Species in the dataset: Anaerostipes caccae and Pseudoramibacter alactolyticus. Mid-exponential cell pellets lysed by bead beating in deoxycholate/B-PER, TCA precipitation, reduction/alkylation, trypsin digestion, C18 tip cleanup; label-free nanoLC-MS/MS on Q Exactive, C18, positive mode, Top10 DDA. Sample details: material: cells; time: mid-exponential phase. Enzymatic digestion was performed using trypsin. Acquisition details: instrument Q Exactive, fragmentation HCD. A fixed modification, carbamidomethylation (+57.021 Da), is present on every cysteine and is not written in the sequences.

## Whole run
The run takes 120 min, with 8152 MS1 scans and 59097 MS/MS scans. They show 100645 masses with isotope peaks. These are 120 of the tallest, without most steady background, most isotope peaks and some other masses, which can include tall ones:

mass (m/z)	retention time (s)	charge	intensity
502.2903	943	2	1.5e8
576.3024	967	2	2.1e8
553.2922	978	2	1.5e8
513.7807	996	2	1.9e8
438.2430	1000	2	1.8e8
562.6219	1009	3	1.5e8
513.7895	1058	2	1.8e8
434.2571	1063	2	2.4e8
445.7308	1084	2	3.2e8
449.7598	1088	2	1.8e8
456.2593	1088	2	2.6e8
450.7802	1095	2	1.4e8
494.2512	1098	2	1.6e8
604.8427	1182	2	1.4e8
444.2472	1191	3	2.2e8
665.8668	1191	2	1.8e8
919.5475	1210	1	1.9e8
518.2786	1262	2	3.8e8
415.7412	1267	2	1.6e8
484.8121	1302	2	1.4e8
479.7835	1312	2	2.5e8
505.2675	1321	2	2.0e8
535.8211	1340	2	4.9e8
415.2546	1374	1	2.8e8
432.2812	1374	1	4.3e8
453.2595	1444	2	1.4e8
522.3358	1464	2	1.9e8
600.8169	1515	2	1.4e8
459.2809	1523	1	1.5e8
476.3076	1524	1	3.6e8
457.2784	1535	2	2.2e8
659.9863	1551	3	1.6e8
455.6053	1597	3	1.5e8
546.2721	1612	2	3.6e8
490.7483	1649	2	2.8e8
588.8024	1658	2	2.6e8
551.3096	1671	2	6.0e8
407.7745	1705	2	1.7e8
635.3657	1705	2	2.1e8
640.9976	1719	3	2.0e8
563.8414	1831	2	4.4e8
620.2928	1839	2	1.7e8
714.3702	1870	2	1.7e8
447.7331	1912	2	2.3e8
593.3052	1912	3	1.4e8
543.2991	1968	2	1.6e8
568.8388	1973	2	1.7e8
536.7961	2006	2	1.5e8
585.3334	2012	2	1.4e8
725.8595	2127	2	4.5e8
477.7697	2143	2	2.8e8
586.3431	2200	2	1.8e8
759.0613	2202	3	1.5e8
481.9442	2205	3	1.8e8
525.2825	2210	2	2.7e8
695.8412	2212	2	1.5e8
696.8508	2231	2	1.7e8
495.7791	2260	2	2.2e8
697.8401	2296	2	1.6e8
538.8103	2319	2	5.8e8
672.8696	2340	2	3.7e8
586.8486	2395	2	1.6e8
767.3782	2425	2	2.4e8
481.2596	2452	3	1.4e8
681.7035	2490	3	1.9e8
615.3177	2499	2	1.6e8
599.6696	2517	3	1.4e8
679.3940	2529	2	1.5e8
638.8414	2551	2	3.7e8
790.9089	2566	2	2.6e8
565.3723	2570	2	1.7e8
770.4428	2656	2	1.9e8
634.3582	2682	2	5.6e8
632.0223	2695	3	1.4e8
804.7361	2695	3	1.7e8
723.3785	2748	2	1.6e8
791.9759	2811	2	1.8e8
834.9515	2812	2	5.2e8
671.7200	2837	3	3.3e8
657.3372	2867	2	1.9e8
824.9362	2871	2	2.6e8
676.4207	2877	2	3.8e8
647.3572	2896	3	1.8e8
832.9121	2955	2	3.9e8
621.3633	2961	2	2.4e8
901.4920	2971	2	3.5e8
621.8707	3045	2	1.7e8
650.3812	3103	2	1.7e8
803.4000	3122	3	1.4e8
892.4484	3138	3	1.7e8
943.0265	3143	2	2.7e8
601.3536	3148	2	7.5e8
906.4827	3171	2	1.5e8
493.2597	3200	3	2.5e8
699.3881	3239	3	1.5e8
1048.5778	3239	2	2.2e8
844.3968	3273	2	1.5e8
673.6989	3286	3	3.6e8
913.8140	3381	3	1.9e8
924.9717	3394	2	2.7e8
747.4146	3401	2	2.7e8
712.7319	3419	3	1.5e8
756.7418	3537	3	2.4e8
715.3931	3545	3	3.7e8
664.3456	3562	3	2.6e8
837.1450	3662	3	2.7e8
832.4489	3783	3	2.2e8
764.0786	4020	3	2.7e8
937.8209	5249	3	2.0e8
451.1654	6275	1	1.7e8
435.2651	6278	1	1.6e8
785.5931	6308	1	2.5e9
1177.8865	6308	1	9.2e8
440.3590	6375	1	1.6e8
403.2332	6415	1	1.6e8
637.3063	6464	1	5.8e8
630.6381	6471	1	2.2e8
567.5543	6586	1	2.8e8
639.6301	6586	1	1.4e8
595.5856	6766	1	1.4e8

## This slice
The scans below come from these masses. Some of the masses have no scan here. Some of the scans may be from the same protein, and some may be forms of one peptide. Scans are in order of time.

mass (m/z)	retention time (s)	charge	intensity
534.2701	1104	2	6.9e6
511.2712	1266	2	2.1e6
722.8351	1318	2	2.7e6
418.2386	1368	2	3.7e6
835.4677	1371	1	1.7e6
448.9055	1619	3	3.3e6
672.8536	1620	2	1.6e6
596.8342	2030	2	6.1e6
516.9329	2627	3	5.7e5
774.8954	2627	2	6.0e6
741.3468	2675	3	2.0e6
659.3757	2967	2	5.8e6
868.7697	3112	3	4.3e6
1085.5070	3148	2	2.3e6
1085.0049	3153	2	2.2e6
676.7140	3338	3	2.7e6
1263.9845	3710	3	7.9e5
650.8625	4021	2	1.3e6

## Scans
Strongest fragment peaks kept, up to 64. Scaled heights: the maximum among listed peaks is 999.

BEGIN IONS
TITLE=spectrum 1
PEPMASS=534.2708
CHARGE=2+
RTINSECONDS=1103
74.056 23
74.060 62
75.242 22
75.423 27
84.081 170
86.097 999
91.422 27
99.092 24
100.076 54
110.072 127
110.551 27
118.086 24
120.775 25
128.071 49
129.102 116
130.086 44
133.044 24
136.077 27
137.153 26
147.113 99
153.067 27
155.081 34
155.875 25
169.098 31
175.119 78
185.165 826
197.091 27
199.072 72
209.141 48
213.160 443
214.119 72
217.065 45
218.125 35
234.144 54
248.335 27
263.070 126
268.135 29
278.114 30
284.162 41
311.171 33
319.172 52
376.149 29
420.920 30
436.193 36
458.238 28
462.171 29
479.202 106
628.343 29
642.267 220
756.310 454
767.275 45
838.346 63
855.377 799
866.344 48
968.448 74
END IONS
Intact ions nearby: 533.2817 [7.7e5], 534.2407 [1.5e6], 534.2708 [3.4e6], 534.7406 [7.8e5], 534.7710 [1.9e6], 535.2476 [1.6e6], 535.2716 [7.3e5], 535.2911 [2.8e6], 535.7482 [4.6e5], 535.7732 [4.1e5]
Interpretation: VIVNYCGSR
Reliability: high, 99%
Alternatives: -
Interpreted peaks:
m/z 86.097: L/I immonium
m/z 185.165: a_2
m/z 855.377: y_7
m/z 756.310: y_6
m/z 213.160: b_2
m/z 642.267: y_5
m/z 479.202: y_4
m/z 175.119: y_1
m/z 214.119: internal VN
m/z 838.346: y_7-NH3
m/z 319.172: y_3
m/z 278.114: internal NY
m/z 462.171: y_4-NH3
m/z 136.077: Y immonium
m/z 133.044: C(cam) immonium

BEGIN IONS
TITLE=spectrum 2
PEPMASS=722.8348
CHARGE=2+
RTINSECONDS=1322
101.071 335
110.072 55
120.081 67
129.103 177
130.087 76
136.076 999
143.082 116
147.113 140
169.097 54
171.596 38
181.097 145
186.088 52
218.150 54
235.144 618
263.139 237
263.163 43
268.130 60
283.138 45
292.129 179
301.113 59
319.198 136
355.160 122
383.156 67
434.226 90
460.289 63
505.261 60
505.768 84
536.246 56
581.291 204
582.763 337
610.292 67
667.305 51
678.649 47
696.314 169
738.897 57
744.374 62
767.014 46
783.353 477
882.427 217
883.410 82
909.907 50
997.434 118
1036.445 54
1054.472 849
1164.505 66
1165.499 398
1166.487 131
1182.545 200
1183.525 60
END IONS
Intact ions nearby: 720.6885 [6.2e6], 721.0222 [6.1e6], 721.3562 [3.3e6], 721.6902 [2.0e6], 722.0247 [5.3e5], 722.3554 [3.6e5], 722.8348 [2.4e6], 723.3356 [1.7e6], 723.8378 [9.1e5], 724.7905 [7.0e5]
Interpretation: VYQGDVSDFDTAK
Reliability: high, 99%
Alternatives: -
Interpreted peaks:
m/z 136.076: Y immonium
m/z 1054.472: y_10
m/z 235.144: a_2
m/z 783.353: y_7
m/z 1165.499: y_11-NH3
m/z 582.763: y_11-H2O^2+
m/z 101.071: Q immonium
m/z 263.139: b_2
m/z 882.427: y_8
m/z 581.291: y_5
m/z 1182.545: y_11
m/z 292.129: internal YQ
m/z 129.103: y_1-H2O
m/z 696.314: y_6
m/z 147.113: y_1
m/z 319.198: y_3
m/z 997.434: y_9
m/z 434.226: y_4
m/z 130.087: y_1-NH3
m/z 120.081: F immonium
m/z 1164.505: y_11-H2O
m/z 301.113: internal QGD
m/z 218.150: y_2
m/z 1036.445: y_10-H2O
m/z 186.088: internal QG

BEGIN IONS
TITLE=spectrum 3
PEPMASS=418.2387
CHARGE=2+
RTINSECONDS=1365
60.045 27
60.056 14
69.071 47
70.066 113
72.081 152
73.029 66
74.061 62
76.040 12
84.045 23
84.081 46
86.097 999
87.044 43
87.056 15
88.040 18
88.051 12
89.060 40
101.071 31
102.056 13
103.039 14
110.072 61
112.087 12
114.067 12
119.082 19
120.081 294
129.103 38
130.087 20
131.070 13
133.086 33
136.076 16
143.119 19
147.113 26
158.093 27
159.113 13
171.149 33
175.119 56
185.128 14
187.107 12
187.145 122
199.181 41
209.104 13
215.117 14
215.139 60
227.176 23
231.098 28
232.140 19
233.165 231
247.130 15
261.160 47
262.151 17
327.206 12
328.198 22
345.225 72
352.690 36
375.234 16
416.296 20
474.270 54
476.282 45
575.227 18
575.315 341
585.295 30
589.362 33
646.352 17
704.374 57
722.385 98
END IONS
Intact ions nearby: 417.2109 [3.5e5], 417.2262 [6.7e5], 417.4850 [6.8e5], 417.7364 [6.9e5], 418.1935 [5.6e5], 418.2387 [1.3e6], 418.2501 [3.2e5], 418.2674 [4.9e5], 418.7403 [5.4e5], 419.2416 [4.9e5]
Interpretation: IFTELGR
Reliability: high, 99%
Alternatives: -
Interpreted peaks:
m/z 86.097: L/I immonium
m/z 575.315: y_5
m/z 120.081: F immonium
m/z 233.165: a_2
m/z 722.385: y_6
m/z 345.225: y_3
m/z 74.061: T immonium
m/z 704.374: y_6-H2O
m/z 175.119: y_1
m/z 474.270: y_4
m/z 261.160: b_2
m/z 352.690: y_6-H2O^2+
m/z 231.098: internal TE
m/z 158.093: y_1-NH3
m/z 84.045: E-H2O immonium
m/z 328.198: y_3-NH3
m/z 232.140: y_2
m/z 102.056: E immonium
m/z 112.087: R-NH3 immonium

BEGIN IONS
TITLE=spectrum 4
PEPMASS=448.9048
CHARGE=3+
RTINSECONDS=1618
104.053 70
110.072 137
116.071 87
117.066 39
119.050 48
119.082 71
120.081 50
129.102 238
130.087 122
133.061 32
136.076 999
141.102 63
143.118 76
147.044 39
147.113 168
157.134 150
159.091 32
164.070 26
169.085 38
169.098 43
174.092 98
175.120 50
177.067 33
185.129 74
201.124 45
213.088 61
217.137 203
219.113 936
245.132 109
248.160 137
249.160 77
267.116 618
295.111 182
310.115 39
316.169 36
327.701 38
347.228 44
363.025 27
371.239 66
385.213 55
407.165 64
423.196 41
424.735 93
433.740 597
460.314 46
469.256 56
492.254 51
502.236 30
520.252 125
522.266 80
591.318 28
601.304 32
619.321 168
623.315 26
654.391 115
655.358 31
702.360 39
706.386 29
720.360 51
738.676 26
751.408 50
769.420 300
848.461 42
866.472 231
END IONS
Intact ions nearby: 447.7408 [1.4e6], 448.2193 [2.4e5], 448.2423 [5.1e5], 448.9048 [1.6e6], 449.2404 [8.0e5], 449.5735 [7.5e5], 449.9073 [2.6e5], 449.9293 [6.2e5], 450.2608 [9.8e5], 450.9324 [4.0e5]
Interpretation: YMLAPN(deam)GHLVTK
Reliability: high, 99%
Alternatives: -
Interpreted peaks:
m/z 136.076: Y immonium
m/z 267.116: a_2
m/z 433.740: y_8^2+
m/z 769.420: y_7
m/z 129.102: y_1-H2O
m/z 866.472: y_8
m/z 217.137: internal ML-CO
m/z 295.111: b_2
m/z 147.113: y_1
m/z 619.321: internal PN(deam)GHLV
m/z 157.134: internal LA-CO
m/z 248.160: y_2
m/z 110.072: H immonium
m/z 520.252: internal PN(deam)GHL
m/z 130.087: y_1-NH3
m/z 654.391: y_6
m/z 245.132: internal ML
m/z 424.735: y_8-H2O^2+
m/z 116.071: y_2-NH3^2+
m/z 185.129: internal LA
m/z 104.053: M immonium
m/z 407.165: internal PN(deam)GH
m/z 141.102: internal AP-CO
m/z 213.088: internal PN(deam)
m/z 469.256: y_9^2+
m/z 385.213: y_7^2+
m/z 751.408: y_7-H2O
m/z 460.314: y_4
m/z 201.124: internal VT
m/z 347.228: y_3
m/z 169.098: internal AP
m/z 848.461: y_8-H2O
m/z 423.196: internal N(deam)GHL
m/z 310.115: internal N(deam)GH
m/z 327.701: y_6^2+
m/z 316.169: internal MLA
m/z 591.318: y_11^2+

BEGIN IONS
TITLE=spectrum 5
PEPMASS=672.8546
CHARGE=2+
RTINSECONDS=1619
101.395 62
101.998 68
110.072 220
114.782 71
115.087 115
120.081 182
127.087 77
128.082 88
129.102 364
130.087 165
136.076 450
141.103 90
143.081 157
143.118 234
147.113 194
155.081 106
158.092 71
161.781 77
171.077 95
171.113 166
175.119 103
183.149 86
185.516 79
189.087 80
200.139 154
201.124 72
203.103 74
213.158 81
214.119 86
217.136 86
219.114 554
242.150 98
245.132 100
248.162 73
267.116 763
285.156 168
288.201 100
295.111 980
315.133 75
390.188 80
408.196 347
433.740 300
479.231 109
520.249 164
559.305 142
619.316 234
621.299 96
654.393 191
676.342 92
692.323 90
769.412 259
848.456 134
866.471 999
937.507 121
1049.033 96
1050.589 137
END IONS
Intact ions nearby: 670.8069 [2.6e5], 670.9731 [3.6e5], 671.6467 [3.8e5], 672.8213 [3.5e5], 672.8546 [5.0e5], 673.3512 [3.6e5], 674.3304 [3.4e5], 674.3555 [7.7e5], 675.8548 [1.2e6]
Same neutral mass as scan 4, in a different charge state and at about the same time. The peaks in common include that scan's b_2, y_1, y_2, y_6, y_7, y_8 and y_8^2+.
Interpretation: YMLAPN(deam)GHLVTK
Reliability: high, 99%
Alternatives: -
Interpreted peaks:
m/z 866.471: y_8
m/z 295.111: b_2
m/z 267.116: a_2
m/z 136.076: Y immonium
m/z 129.102: y_1-H2O
m/z 408.196: b_3
m/z 433.740: y_8^2+
m/z 769.412: y_7
m/z 619.316: internal PN(deam)GHLV
m/z 110.072: H immonium
m/z 147.113: y_1
m/z 654.393: y_6
m/z 130.087: y_1-NH3
m/z 520.249: internal PN(deam)GHL
m/z 1050.589: y_10
m/z 848.456: y_8-H2O
m/z 937.507: y_9
m/z 479.231: b_4
m/z 245.132: internal ML
m/z 217.136: internal ML-CO
m/z 213.158: internal LV
m/z 390.188: b_3-H2O
m/z 248.162: y_2
m/z 201.124: internal VT

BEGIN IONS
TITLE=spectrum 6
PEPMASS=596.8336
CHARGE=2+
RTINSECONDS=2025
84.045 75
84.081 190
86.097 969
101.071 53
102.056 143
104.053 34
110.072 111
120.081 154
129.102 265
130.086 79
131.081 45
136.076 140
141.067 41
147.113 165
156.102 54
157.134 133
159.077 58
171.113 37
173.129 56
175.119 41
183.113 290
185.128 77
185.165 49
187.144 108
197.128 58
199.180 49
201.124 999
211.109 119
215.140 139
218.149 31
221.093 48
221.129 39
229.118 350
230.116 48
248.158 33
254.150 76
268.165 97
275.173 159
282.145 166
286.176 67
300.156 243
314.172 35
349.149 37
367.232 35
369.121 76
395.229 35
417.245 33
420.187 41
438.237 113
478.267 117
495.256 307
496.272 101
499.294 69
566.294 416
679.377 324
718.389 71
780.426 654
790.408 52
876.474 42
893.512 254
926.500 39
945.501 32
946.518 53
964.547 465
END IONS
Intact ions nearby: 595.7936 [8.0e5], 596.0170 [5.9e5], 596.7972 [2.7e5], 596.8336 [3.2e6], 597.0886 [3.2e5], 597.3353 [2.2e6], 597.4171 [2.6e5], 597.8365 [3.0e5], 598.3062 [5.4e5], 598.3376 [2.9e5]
Interpretation: EVALTLAGYGAK
Reliability: high, 99%
Alternatives: -
Interpreted peaks:
m/z 201.124: a_2
m/z 86.097: L/I immonium
m/z 780.426: y_8
m/z 964.547: y_10
m/z 566.294: y_6
m/z 229.118: b_2
m/z 679.377: y_7
m/z 495.256: y_5
m/z 129.102: y_1-H2O
m/z 893.512: y_9
m/z 300.156: b_3
m/z 84.081: K-NH3 immonium
m/z 282.145: b_3-H2O
m/z 147.113: y_1
m/z 275.173: y_3
m/z 102.056: a_1
m/z 136.076: Y immonium
m/z 215.140: internal LT
m/z 157.134: internal AL-CO
m/z 211.109: b_2-H2O
m/z 438.237: y_4
m/z 187.144: internal LT-CO
m/z 268.165: internal ALT-H2O
m/z 130.086: y_1-NH3
m/z 185.128: internal AL
m/z 84.045: E-H2O immonium
m/z 286.176: internal ALT
m/z 197.128: internal LT-H2O
m/z 221.093: internal GY
m/z 349.149: internal AGYG
m/z 171.113: internal VA
m/z 395.229: b_4-H2O
m/z 218.149: y_2

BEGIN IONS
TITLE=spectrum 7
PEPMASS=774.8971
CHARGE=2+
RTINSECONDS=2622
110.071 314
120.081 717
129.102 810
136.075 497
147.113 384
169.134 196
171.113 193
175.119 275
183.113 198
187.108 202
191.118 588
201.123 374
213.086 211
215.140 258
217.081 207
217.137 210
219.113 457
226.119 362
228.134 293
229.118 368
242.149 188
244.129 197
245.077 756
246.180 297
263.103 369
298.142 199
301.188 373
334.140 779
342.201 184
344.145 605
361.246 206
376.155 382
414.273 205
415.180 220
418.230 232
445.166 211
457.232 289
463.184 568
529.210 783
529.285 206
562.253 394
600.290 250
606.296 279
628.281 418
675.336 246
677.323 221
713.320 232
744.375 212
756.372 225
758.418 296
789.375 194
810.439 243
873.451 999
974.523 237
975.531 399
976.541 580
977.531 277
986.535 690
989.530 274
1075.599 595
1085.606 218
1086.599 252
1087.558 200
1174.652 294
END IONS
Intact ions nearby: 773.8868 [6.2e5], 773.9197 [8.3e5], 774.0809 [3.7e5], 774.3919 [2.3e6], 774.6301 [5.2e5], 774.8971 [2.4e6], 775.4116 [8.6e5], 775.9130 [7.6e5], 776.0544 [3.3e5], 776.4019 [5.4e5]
Interpretation: AFDEVLVPAGMGDVK at M+1
Reliability: high, 99%
Alternatives: -
Interpreted peaks:
m/z 873.451: y_9
m/z 129.102: y_1-H2O
m/z 529.210: internal PAGMGD
m/z 334.140: b_3
m/z 120.081: F immonium
m/z 986.535: y_10
m/z 344.145: internal DEV
m/z 191.118: a_2
m/z 463.184: b_4
m/z 219.113: b_2
m/z 562.253: b_5
m/z 147.113: y_1
m/z 226.119: internal PAG
m/z 246.180: y_2
m/z 457.232: internal DEVL
m/z 606.296: y_6
m/z 675.336: b_6
m/z 418.230: y_4
m/z 756.372: y_8-H2O
m/z 677.323: y_7
m/z 1085.606: y_11
m/z 445.166: b_4-H2O
m/z 342.201: internal EVL

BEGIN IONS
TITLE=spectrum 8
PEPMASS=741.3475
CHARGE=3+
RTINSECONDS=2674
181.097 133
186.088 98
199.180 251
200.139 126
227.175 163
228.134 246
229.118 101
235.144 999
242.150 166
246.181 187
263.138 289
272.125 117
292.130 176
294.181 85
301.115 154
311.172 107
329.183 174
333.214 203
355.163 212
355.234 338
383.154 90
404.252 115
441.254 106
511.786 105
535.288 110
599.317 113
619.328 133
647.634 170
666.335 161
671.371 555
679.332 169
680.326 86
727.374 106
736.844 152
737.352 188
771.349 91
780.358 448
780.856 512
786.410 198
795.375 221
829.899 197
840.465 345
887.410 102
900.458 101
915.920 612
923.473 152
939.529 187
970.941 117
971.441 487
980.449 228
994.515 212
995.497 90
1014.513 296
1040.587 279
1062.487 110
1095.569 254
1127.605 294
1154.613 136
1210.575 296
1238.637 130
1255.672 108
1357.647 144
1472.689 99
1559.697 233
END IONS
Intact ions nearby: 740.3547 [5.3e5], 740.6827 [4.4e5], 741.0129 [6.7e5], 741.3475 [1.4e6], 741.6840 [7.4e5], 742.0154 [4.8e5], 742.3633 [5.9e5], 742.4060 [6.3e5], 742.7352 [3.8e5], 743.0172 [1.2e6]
Interpretation: VYQGDVSDFDTAKEMMASVK at M+1
Reliability: high, 98%
Alternatives: -
Interpreted peaks:
m/z 235.144: a_2
m/z 915.920: y_17^2+
m/z 780.856: y_14^2+ isotope
m/z 971.441: y_18-NH3^2+
m/z 780.358: y_14^2+
m/z 1210.575: y_11
m/z 263.138: b_2
m/z 1095.569: y_10
m/z 1559.697: y_14
m/z 795.375: y_7
m/z 994.515: y_9
m/z 333.214: y_3
m/z 829.899: y_15^2+
m/z 737.352: y_13^2+ isotope
m/z 246.181: y_2
m/z 292.130: internal YQ
m/z 329.183: internal AKE
m/z 679.332: y_12^2+
m/z 666.335: y_6
m/z 301.115: internal QGD
m/z 736.844: y_13^2+
m/z 923.473: y_8
m/z 1357.647: y_12
m/z 200.139: internal AK
m/z 272.125: internal GDV
m/z 970.941: y_18-H2O^2+
m/z 404.252: y_4
m/z 535.288: y_5
m/z 311.172: internal AKE-H2O
m/z 887.410: y_16^2+
m/z 1472.689: y_13
m/z 186.088: internal QG
m/z 771.349: y_14-H2O^2+

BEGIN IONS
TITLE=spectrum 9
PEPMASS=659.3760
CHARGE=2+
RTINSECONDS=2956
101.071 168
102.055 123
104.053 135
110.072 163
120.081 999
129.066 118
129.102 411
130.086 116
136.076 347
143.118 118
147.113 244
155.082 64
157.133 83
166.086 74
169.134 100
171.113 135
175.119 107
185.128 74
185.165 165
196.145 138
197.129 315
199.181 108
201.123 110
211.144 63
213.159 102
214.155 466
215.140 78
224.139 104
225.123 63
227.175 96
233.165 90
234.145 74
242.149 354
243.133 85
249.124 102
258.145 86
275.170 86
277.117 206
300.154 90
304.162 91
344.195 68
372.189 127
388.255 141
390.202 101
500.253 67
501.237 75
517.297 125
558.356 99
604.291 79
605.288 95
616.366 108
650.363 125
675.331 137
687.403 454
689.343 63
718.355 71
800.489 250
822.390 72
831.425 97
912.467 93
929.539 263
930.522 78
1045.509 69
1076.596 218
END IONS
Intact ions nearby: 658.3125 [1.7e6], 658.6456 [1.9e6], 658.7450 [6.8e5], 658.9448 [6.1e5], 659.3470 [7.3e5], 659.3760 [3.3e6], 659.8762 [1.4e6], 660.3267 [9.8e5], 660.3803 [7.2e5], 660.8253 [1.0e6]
Interpretation: QLFELAVELQK
Reliability: high, 99%
Alternatives: -
Interpreted peaks:
m/z 120.081: F immonium
m/z 214.155: a_2
m/z 687.403: y_6
m/z 129.102: y_1-H2O
m/z 242.149: b_2
m/z 800.489: y_7
m/z 147.113: y_1
m/z 1076.596: y_9
m/z 277.117: internal FE
m/z 101.071: a_1
m/z 388.255: y_3
m/z 171.113: internal AV
m/z 372.189: b_3-NH3
m/z 517.297: y_4
m/z 650.363: precursor-H2O^2+
m/z 102.055: E immonium
m/z 143.118: internal AV-CO
m/z 130.086: y_1-NH3
m/z 616.366: y_5
m/z 224.139: b_2-H2O
m/z 249.124: internal FE-CO
m/z 390.202: internal LFE
m/z 300.154: internal AVE
m/z 275.170: y_2
m/z 258.145: y_2-NH3
m/z 243.133: internal EL
m/z 157.133: internal LA-CO
m/z 215.140: internal EL-CO
m/z 501.237: b_4-NH3
m/z 185.128: internal LA
m/z 500.253: b_4-H2O
m/z 225.123: b_2-NH3

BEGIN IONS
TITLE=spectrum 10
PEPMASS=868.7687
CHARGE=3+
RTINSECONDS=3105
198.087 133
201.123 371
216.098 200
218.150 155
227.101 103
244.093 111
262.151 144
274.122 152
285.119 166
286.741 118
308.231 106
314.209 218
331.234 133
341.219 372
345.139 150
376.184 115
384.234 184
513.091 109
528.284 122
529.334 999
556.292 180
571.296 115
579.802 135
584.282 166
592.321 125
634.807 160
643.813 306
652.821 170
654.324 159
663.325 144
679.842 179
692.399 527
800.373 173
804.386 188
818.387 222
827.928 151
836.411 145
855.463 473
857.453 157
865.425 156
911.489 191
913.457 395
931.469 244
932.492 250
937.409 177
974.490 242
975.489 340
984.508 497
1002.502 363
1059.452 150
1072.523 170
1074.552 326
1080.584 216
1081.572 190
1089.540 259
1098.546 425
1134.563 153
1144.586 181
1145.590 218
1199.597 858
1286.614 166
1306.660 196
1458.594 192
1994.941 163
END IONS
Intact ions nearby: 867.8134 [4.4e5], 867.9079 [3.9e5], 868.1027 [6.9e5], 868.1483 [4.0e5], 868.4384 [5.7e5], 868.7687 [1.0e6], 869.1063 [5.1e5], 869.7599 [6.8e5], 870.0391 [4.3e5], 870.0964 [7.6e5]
Interpretation: EFGIHSFLASNTVTNEYYPTLAK at M+2
Reliability: high, 99%
Alternatives: -
Interpreted peaks:
m/z 529.334: y_5
m/z 1199.597: y_10
m/z 692.399: y_6
m/z 984.508: y_8
m/z 855.463: y_7
m/z 1098.546: y_9
m/z 913.457: b_8-H2O
m/z 201.123: y_2-NH3
m/z 1002.502: b_9
m/z 643.813: b_12-H2O^2+
m/z 1089.540: b_10
m/z 931.469: b_8
m/z 818.387: b_7
m/z 314.209: y_3-NH3
m/z 216.098: internal NT
m/z 556.292: a_5
m/z 800.373: b_7-H2O
m/z 652.821: b_12^2+
m/z 1286.614: b_12-H2O
m/z 584.282: b_5
m/z 865.425: b_16-H2O^2+
m/z 218.150: y_2
m/z 345.139: internal TNE
m/z 836.411: y_15^2+
m/z 198.087: internal NT-H2O
m/z 331.234: y_3
m/z 244.093: internal NE

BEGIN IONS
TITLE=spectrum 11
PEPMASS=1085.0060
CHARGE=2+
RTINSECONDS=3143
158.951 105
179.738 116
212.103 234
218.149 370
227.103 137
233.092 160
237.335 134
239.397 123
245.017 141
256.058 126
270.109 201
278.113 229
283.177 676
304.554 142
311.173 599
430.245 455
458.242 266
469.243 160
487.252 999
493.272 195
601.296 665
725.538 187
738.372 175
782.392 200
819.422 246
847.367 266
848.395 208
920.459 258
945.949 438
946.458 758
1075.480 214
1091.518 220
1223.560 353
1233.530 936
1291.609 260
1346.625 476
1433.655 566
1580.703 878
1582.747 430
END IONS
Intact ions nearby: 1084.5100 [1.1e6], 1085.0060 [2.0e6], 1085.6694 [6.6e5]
Interpretation: YNPGGVFSLGTDIMDNPGDAK at M+1
Reliability: high, 99%
Alternatives: -
Interpreted peaks:
m/z 487.252: y_5
m/z 1233.530: y_12
m/z 1580.703: y_15
m/z 946.458: y_19^2+ isotope
m/z 601.296: y_6
m/z 311.173: internal PGGV
m/z 1433.655: y_14
m/z 1346.625: y_13
m/z 945.949: y_19^2+
m/z 218.149: y_2
m/z 458.242: internal PGGVF
m/z 847.367: y_8
m/z 212.103: internal NP
m/z 278.113: b_2
m/z 1075.480: y_10
m/z 270.109: internal PGD
m/z 469.243: y_5-H2O

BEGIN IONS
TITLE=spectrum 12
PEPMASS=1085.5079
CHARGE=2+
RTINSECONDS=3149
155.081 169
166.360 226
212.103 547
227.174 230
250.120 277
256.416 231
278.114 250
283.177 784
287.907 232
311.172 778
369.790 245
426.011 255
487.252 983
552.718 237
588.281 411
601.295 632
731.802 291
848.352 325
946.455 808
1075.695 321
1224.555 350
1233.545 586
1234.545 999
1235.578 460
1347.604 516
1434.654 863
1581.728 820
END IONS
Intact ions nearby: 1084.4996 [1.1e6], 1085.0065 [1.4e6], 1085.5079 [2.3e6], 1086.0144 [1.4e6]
Interpretation: YNPGGVFSLGTDIMDN(deam)PGDAK at M+1
Reliability: fairly high, 90%
Alternatives: -
Interpreted peaks:
m/z 1234.545: y_12
m/z 487.252: y_5
m/z 1434.654: y_14
m/z 1581.728: y_15
m/z 946.455: y_19^2+
m/z 311.172: internal PGGV
m/z 212.103: internal NP
m/z 1347.604: y_13
m/z 588.281: b_6
m/z 848.352: y_8
m/z 250.120: a_2
m/z 278.114: b_2
m/z 155.081: internal PG

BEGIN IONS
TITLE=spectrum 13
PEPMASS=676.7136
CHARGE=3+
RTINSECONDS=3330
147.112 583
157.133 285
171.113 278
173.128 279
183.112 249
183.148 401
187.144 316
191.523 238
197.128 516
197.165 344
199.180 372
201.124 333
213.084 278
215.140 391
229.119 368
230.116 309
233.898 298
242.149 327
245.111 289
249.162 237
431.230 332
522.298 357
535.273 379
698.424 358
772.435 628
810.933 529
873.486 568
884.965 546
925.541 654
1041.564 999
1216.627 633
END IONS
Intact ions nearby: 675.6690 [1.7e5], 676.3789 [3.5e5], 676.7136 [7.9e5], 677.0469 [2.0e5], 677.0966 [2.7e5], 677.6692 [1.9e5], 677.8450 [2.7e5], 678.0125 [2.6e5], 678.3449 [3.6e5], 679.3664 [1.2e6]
Interpretation: KLGATINLDDITHIDFLK at M+1
Reliability: fairly high, 90%
Alternatives: -
Interpreted peaks:
m/z 1041.564: b_10
m/z 1216.627: y_10
m/z 772.435: y_6
m/z 147.112: y_1
m/z 873.486: y_7
m/z 884.965: y_16-NH3^2+
m/z 810.933: b_15^2+
m/z 197.128: internal TI-H2O
m/z 215.140: internal TI
m/z 229.119: internal LD
m/z 698.424: b_7
m/z 522.298: y_4
m/z 201.124: internal LD-CO
m/z 242.149: internal LGA
m/z 187.144: internal TI-CO
m/z 230.116: internal GAT
m/z 171.113: internal LG

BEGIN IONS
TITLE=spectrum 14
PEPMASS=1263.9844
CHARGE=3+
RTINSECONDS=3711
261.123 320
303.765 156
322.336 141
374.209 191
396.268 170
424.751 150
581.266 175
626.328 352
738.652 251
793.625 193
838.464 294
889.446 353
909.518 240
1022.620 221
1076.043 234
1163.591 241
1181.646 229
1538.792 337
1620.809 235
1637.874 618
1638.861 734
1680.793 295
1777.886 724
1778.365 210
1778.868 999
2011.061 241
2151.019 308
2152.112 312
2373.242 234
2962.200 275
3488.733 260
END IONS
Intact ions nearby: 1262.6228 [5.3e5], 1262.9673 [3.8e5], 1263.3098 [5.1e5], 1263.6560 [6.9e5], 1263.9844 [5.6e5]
Interpretation: ETGVHIGFINLSGGVGVPYLPDQEGNDIAVIGEGVHK at M+2
Reliability: low, 60%
Alternatives: -
Interpreted peaks:
m/z 1777.886: y_17
m/z 1637.874: b_17
m/z 889.446: y_17^2+
m/z 626.328: y_6
m/z 1538.792: b_16
m/z 261.123: internal PY
m/z 1680.793: y_16
m/z 838.464: y_8
m/z 2011.061: b_20
m/z 909.518: y_9
m/z 1620.809: b_17-NH3
m/z 1076.043: y_20^2+
m/z 1181.646: b_11
m/z 374.209: internal PYL

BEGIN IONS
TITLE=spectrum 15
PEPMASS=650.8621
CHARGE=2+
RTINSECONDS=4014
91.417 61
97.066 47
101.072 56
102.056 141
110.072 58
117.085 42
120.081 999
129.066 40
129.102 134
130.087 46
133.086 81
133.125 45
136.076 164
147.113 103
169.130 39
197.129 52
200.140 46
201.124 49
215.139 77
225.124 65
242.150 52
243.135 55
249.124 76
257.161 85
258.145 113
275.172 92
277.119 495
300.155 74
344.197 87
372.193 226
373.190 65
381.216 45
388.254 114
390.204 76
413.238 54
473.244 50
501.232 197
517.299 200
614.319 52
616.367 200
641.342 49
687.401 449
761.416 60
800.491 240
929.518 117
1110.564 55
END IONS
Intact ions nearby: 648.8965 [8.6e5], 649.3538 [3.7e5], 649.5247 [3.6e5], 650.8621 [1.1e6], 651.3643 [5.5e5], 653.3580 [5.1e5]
Against scan 9, this peptide measures about 17.03 Da lighter. The peaks in common include scan 9's y_1, y_2, y_3, y_4, y_5, y_6 and y_7. Moved by the same mass: scan 9's b_2 to 225.124.
Interpretation: (pyro)-QLFELAVELQK
Reliability: high, 99%
Alternatives: -
Interpreted peaks:
m/z 120.081: F immonium
m/z 277.119: internal FE
m/z 687.401: y_6
m/z 800.491: y_7
m/z 372.193: b_3
m/z 517.299: y_4
m/z 616.367: y_5
m/z 501.232: b_4
m/z 102.056: E immonium
m/z 129.102: y_1-H2O
m/z 929.518: y_8
m/z 388.254: y_3
m/z 258.145: y_2-NH3
m/z 147.113: y_1
m/z 275.172: y_2
m/z 344.197: a_3
m/z 257.161: y_2-H2O
m/z 215.139: internal EL-CO
m/z 390.204: internal LFE
m/z 249.124: internal FE-CO
m/z 300.155: internal AVE
m/z 225.124: b_2
m/z 101.072: Q immonium
m/z 243.135: internal EL
m/z 413.238: internal ELAV
m/z 242.150: internal LQ
m/z 614.319: b_5
m/z 197.129: a_2
m/z 473.244: a_4
m/z 130.087: y_1-NH3

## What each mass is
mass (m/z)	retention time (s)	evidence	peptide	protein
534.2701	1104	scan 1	VIVNYCGSR	fabG
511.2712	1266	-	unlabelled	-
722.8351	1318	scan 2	VYQGDVSDFDTAK	fabG
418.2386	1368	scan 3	IFTELGR	Diaminopimelate decarboxylase (B0MEI8)
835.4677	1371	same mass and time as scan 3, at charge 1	IFTELGR	Diaminopimelate decarboxylase (B0MEI8)
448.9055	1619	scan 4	YMLAPN(deam)GHLVTK	Diaminopimelate decarboxylase (B0MEI8)
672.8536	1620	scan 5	YMLAPN(deam)GHLVTK	Diaminopimelate decarboxylase (B0MEI8)
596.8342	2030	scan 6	EVALTLAGYGAK	fabG
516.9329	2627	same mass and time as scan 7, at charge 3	AFDEVLVPAGMGDVK at M+1	Diaminopimelate decarboxylase (B0MEI8)
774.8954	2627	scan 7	AFDEVLVPAGMGDVK at M+1	Diaminopimelate decarboxylase (B0MEI8)
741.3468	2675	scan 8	VYQGDVSDFDTAKEMMASVK at M+1	fabG
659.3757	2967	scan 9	QLFELAVELQK	Diaminopimelate decarboxylase (B0MEI8)
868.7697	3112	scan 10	EFGIHSFLASNTVTNEYYPTLAK at M+2	Diaminopimelate decarboxylase (B0MEI8)
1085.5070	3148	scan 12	YNPGGVFSLGTDIMDN(deam)PGDAK at M+1	Diaminopimelate decarboxylase (B0MEI8)
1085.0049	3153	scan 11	YNPGGVFSLGTDIMDNPGDAK at M+1	Diaminopimelate decarboxylase (B0MEI8)
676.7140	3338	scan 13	KLGATINLDDITHIDFLK at M+1	Diaminopimelate decarboxylase (B0MEI8)
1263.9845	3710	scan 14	ETGVHIGFINLSGGVGVPYLPDQEGNDIAVIGEGVHK at M+2 (uncertain)	Diaminopimelate decarboxylase (B0MEI8), if the peptide is right
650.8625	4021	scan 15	(pyro)-QLFELAVELQK	Diaminopimelate decarboxylase (B0MEI8)

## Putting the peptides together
- Scans 1, 2, 6 and 8: 4 peptides of 3-oxoacyl-[acyl-carrier-protein] reductase (fabG, B0MI41, Anaerostipes caccae). These scans cover residues 19-39 and 58-77 of its 246 residues.
- Scans 3, 4, 5, 7, 9, 10, 11, 12, 13 and 15: 7 peptides of Diaminopimelate decarboxylase (ANACAC_01983, B0MEI8, Anaerostipes caccae). These scans cover residues 111-128, 141-161, 183-216 and 254-287 of its 416 residues. Scan 14 may belong here too.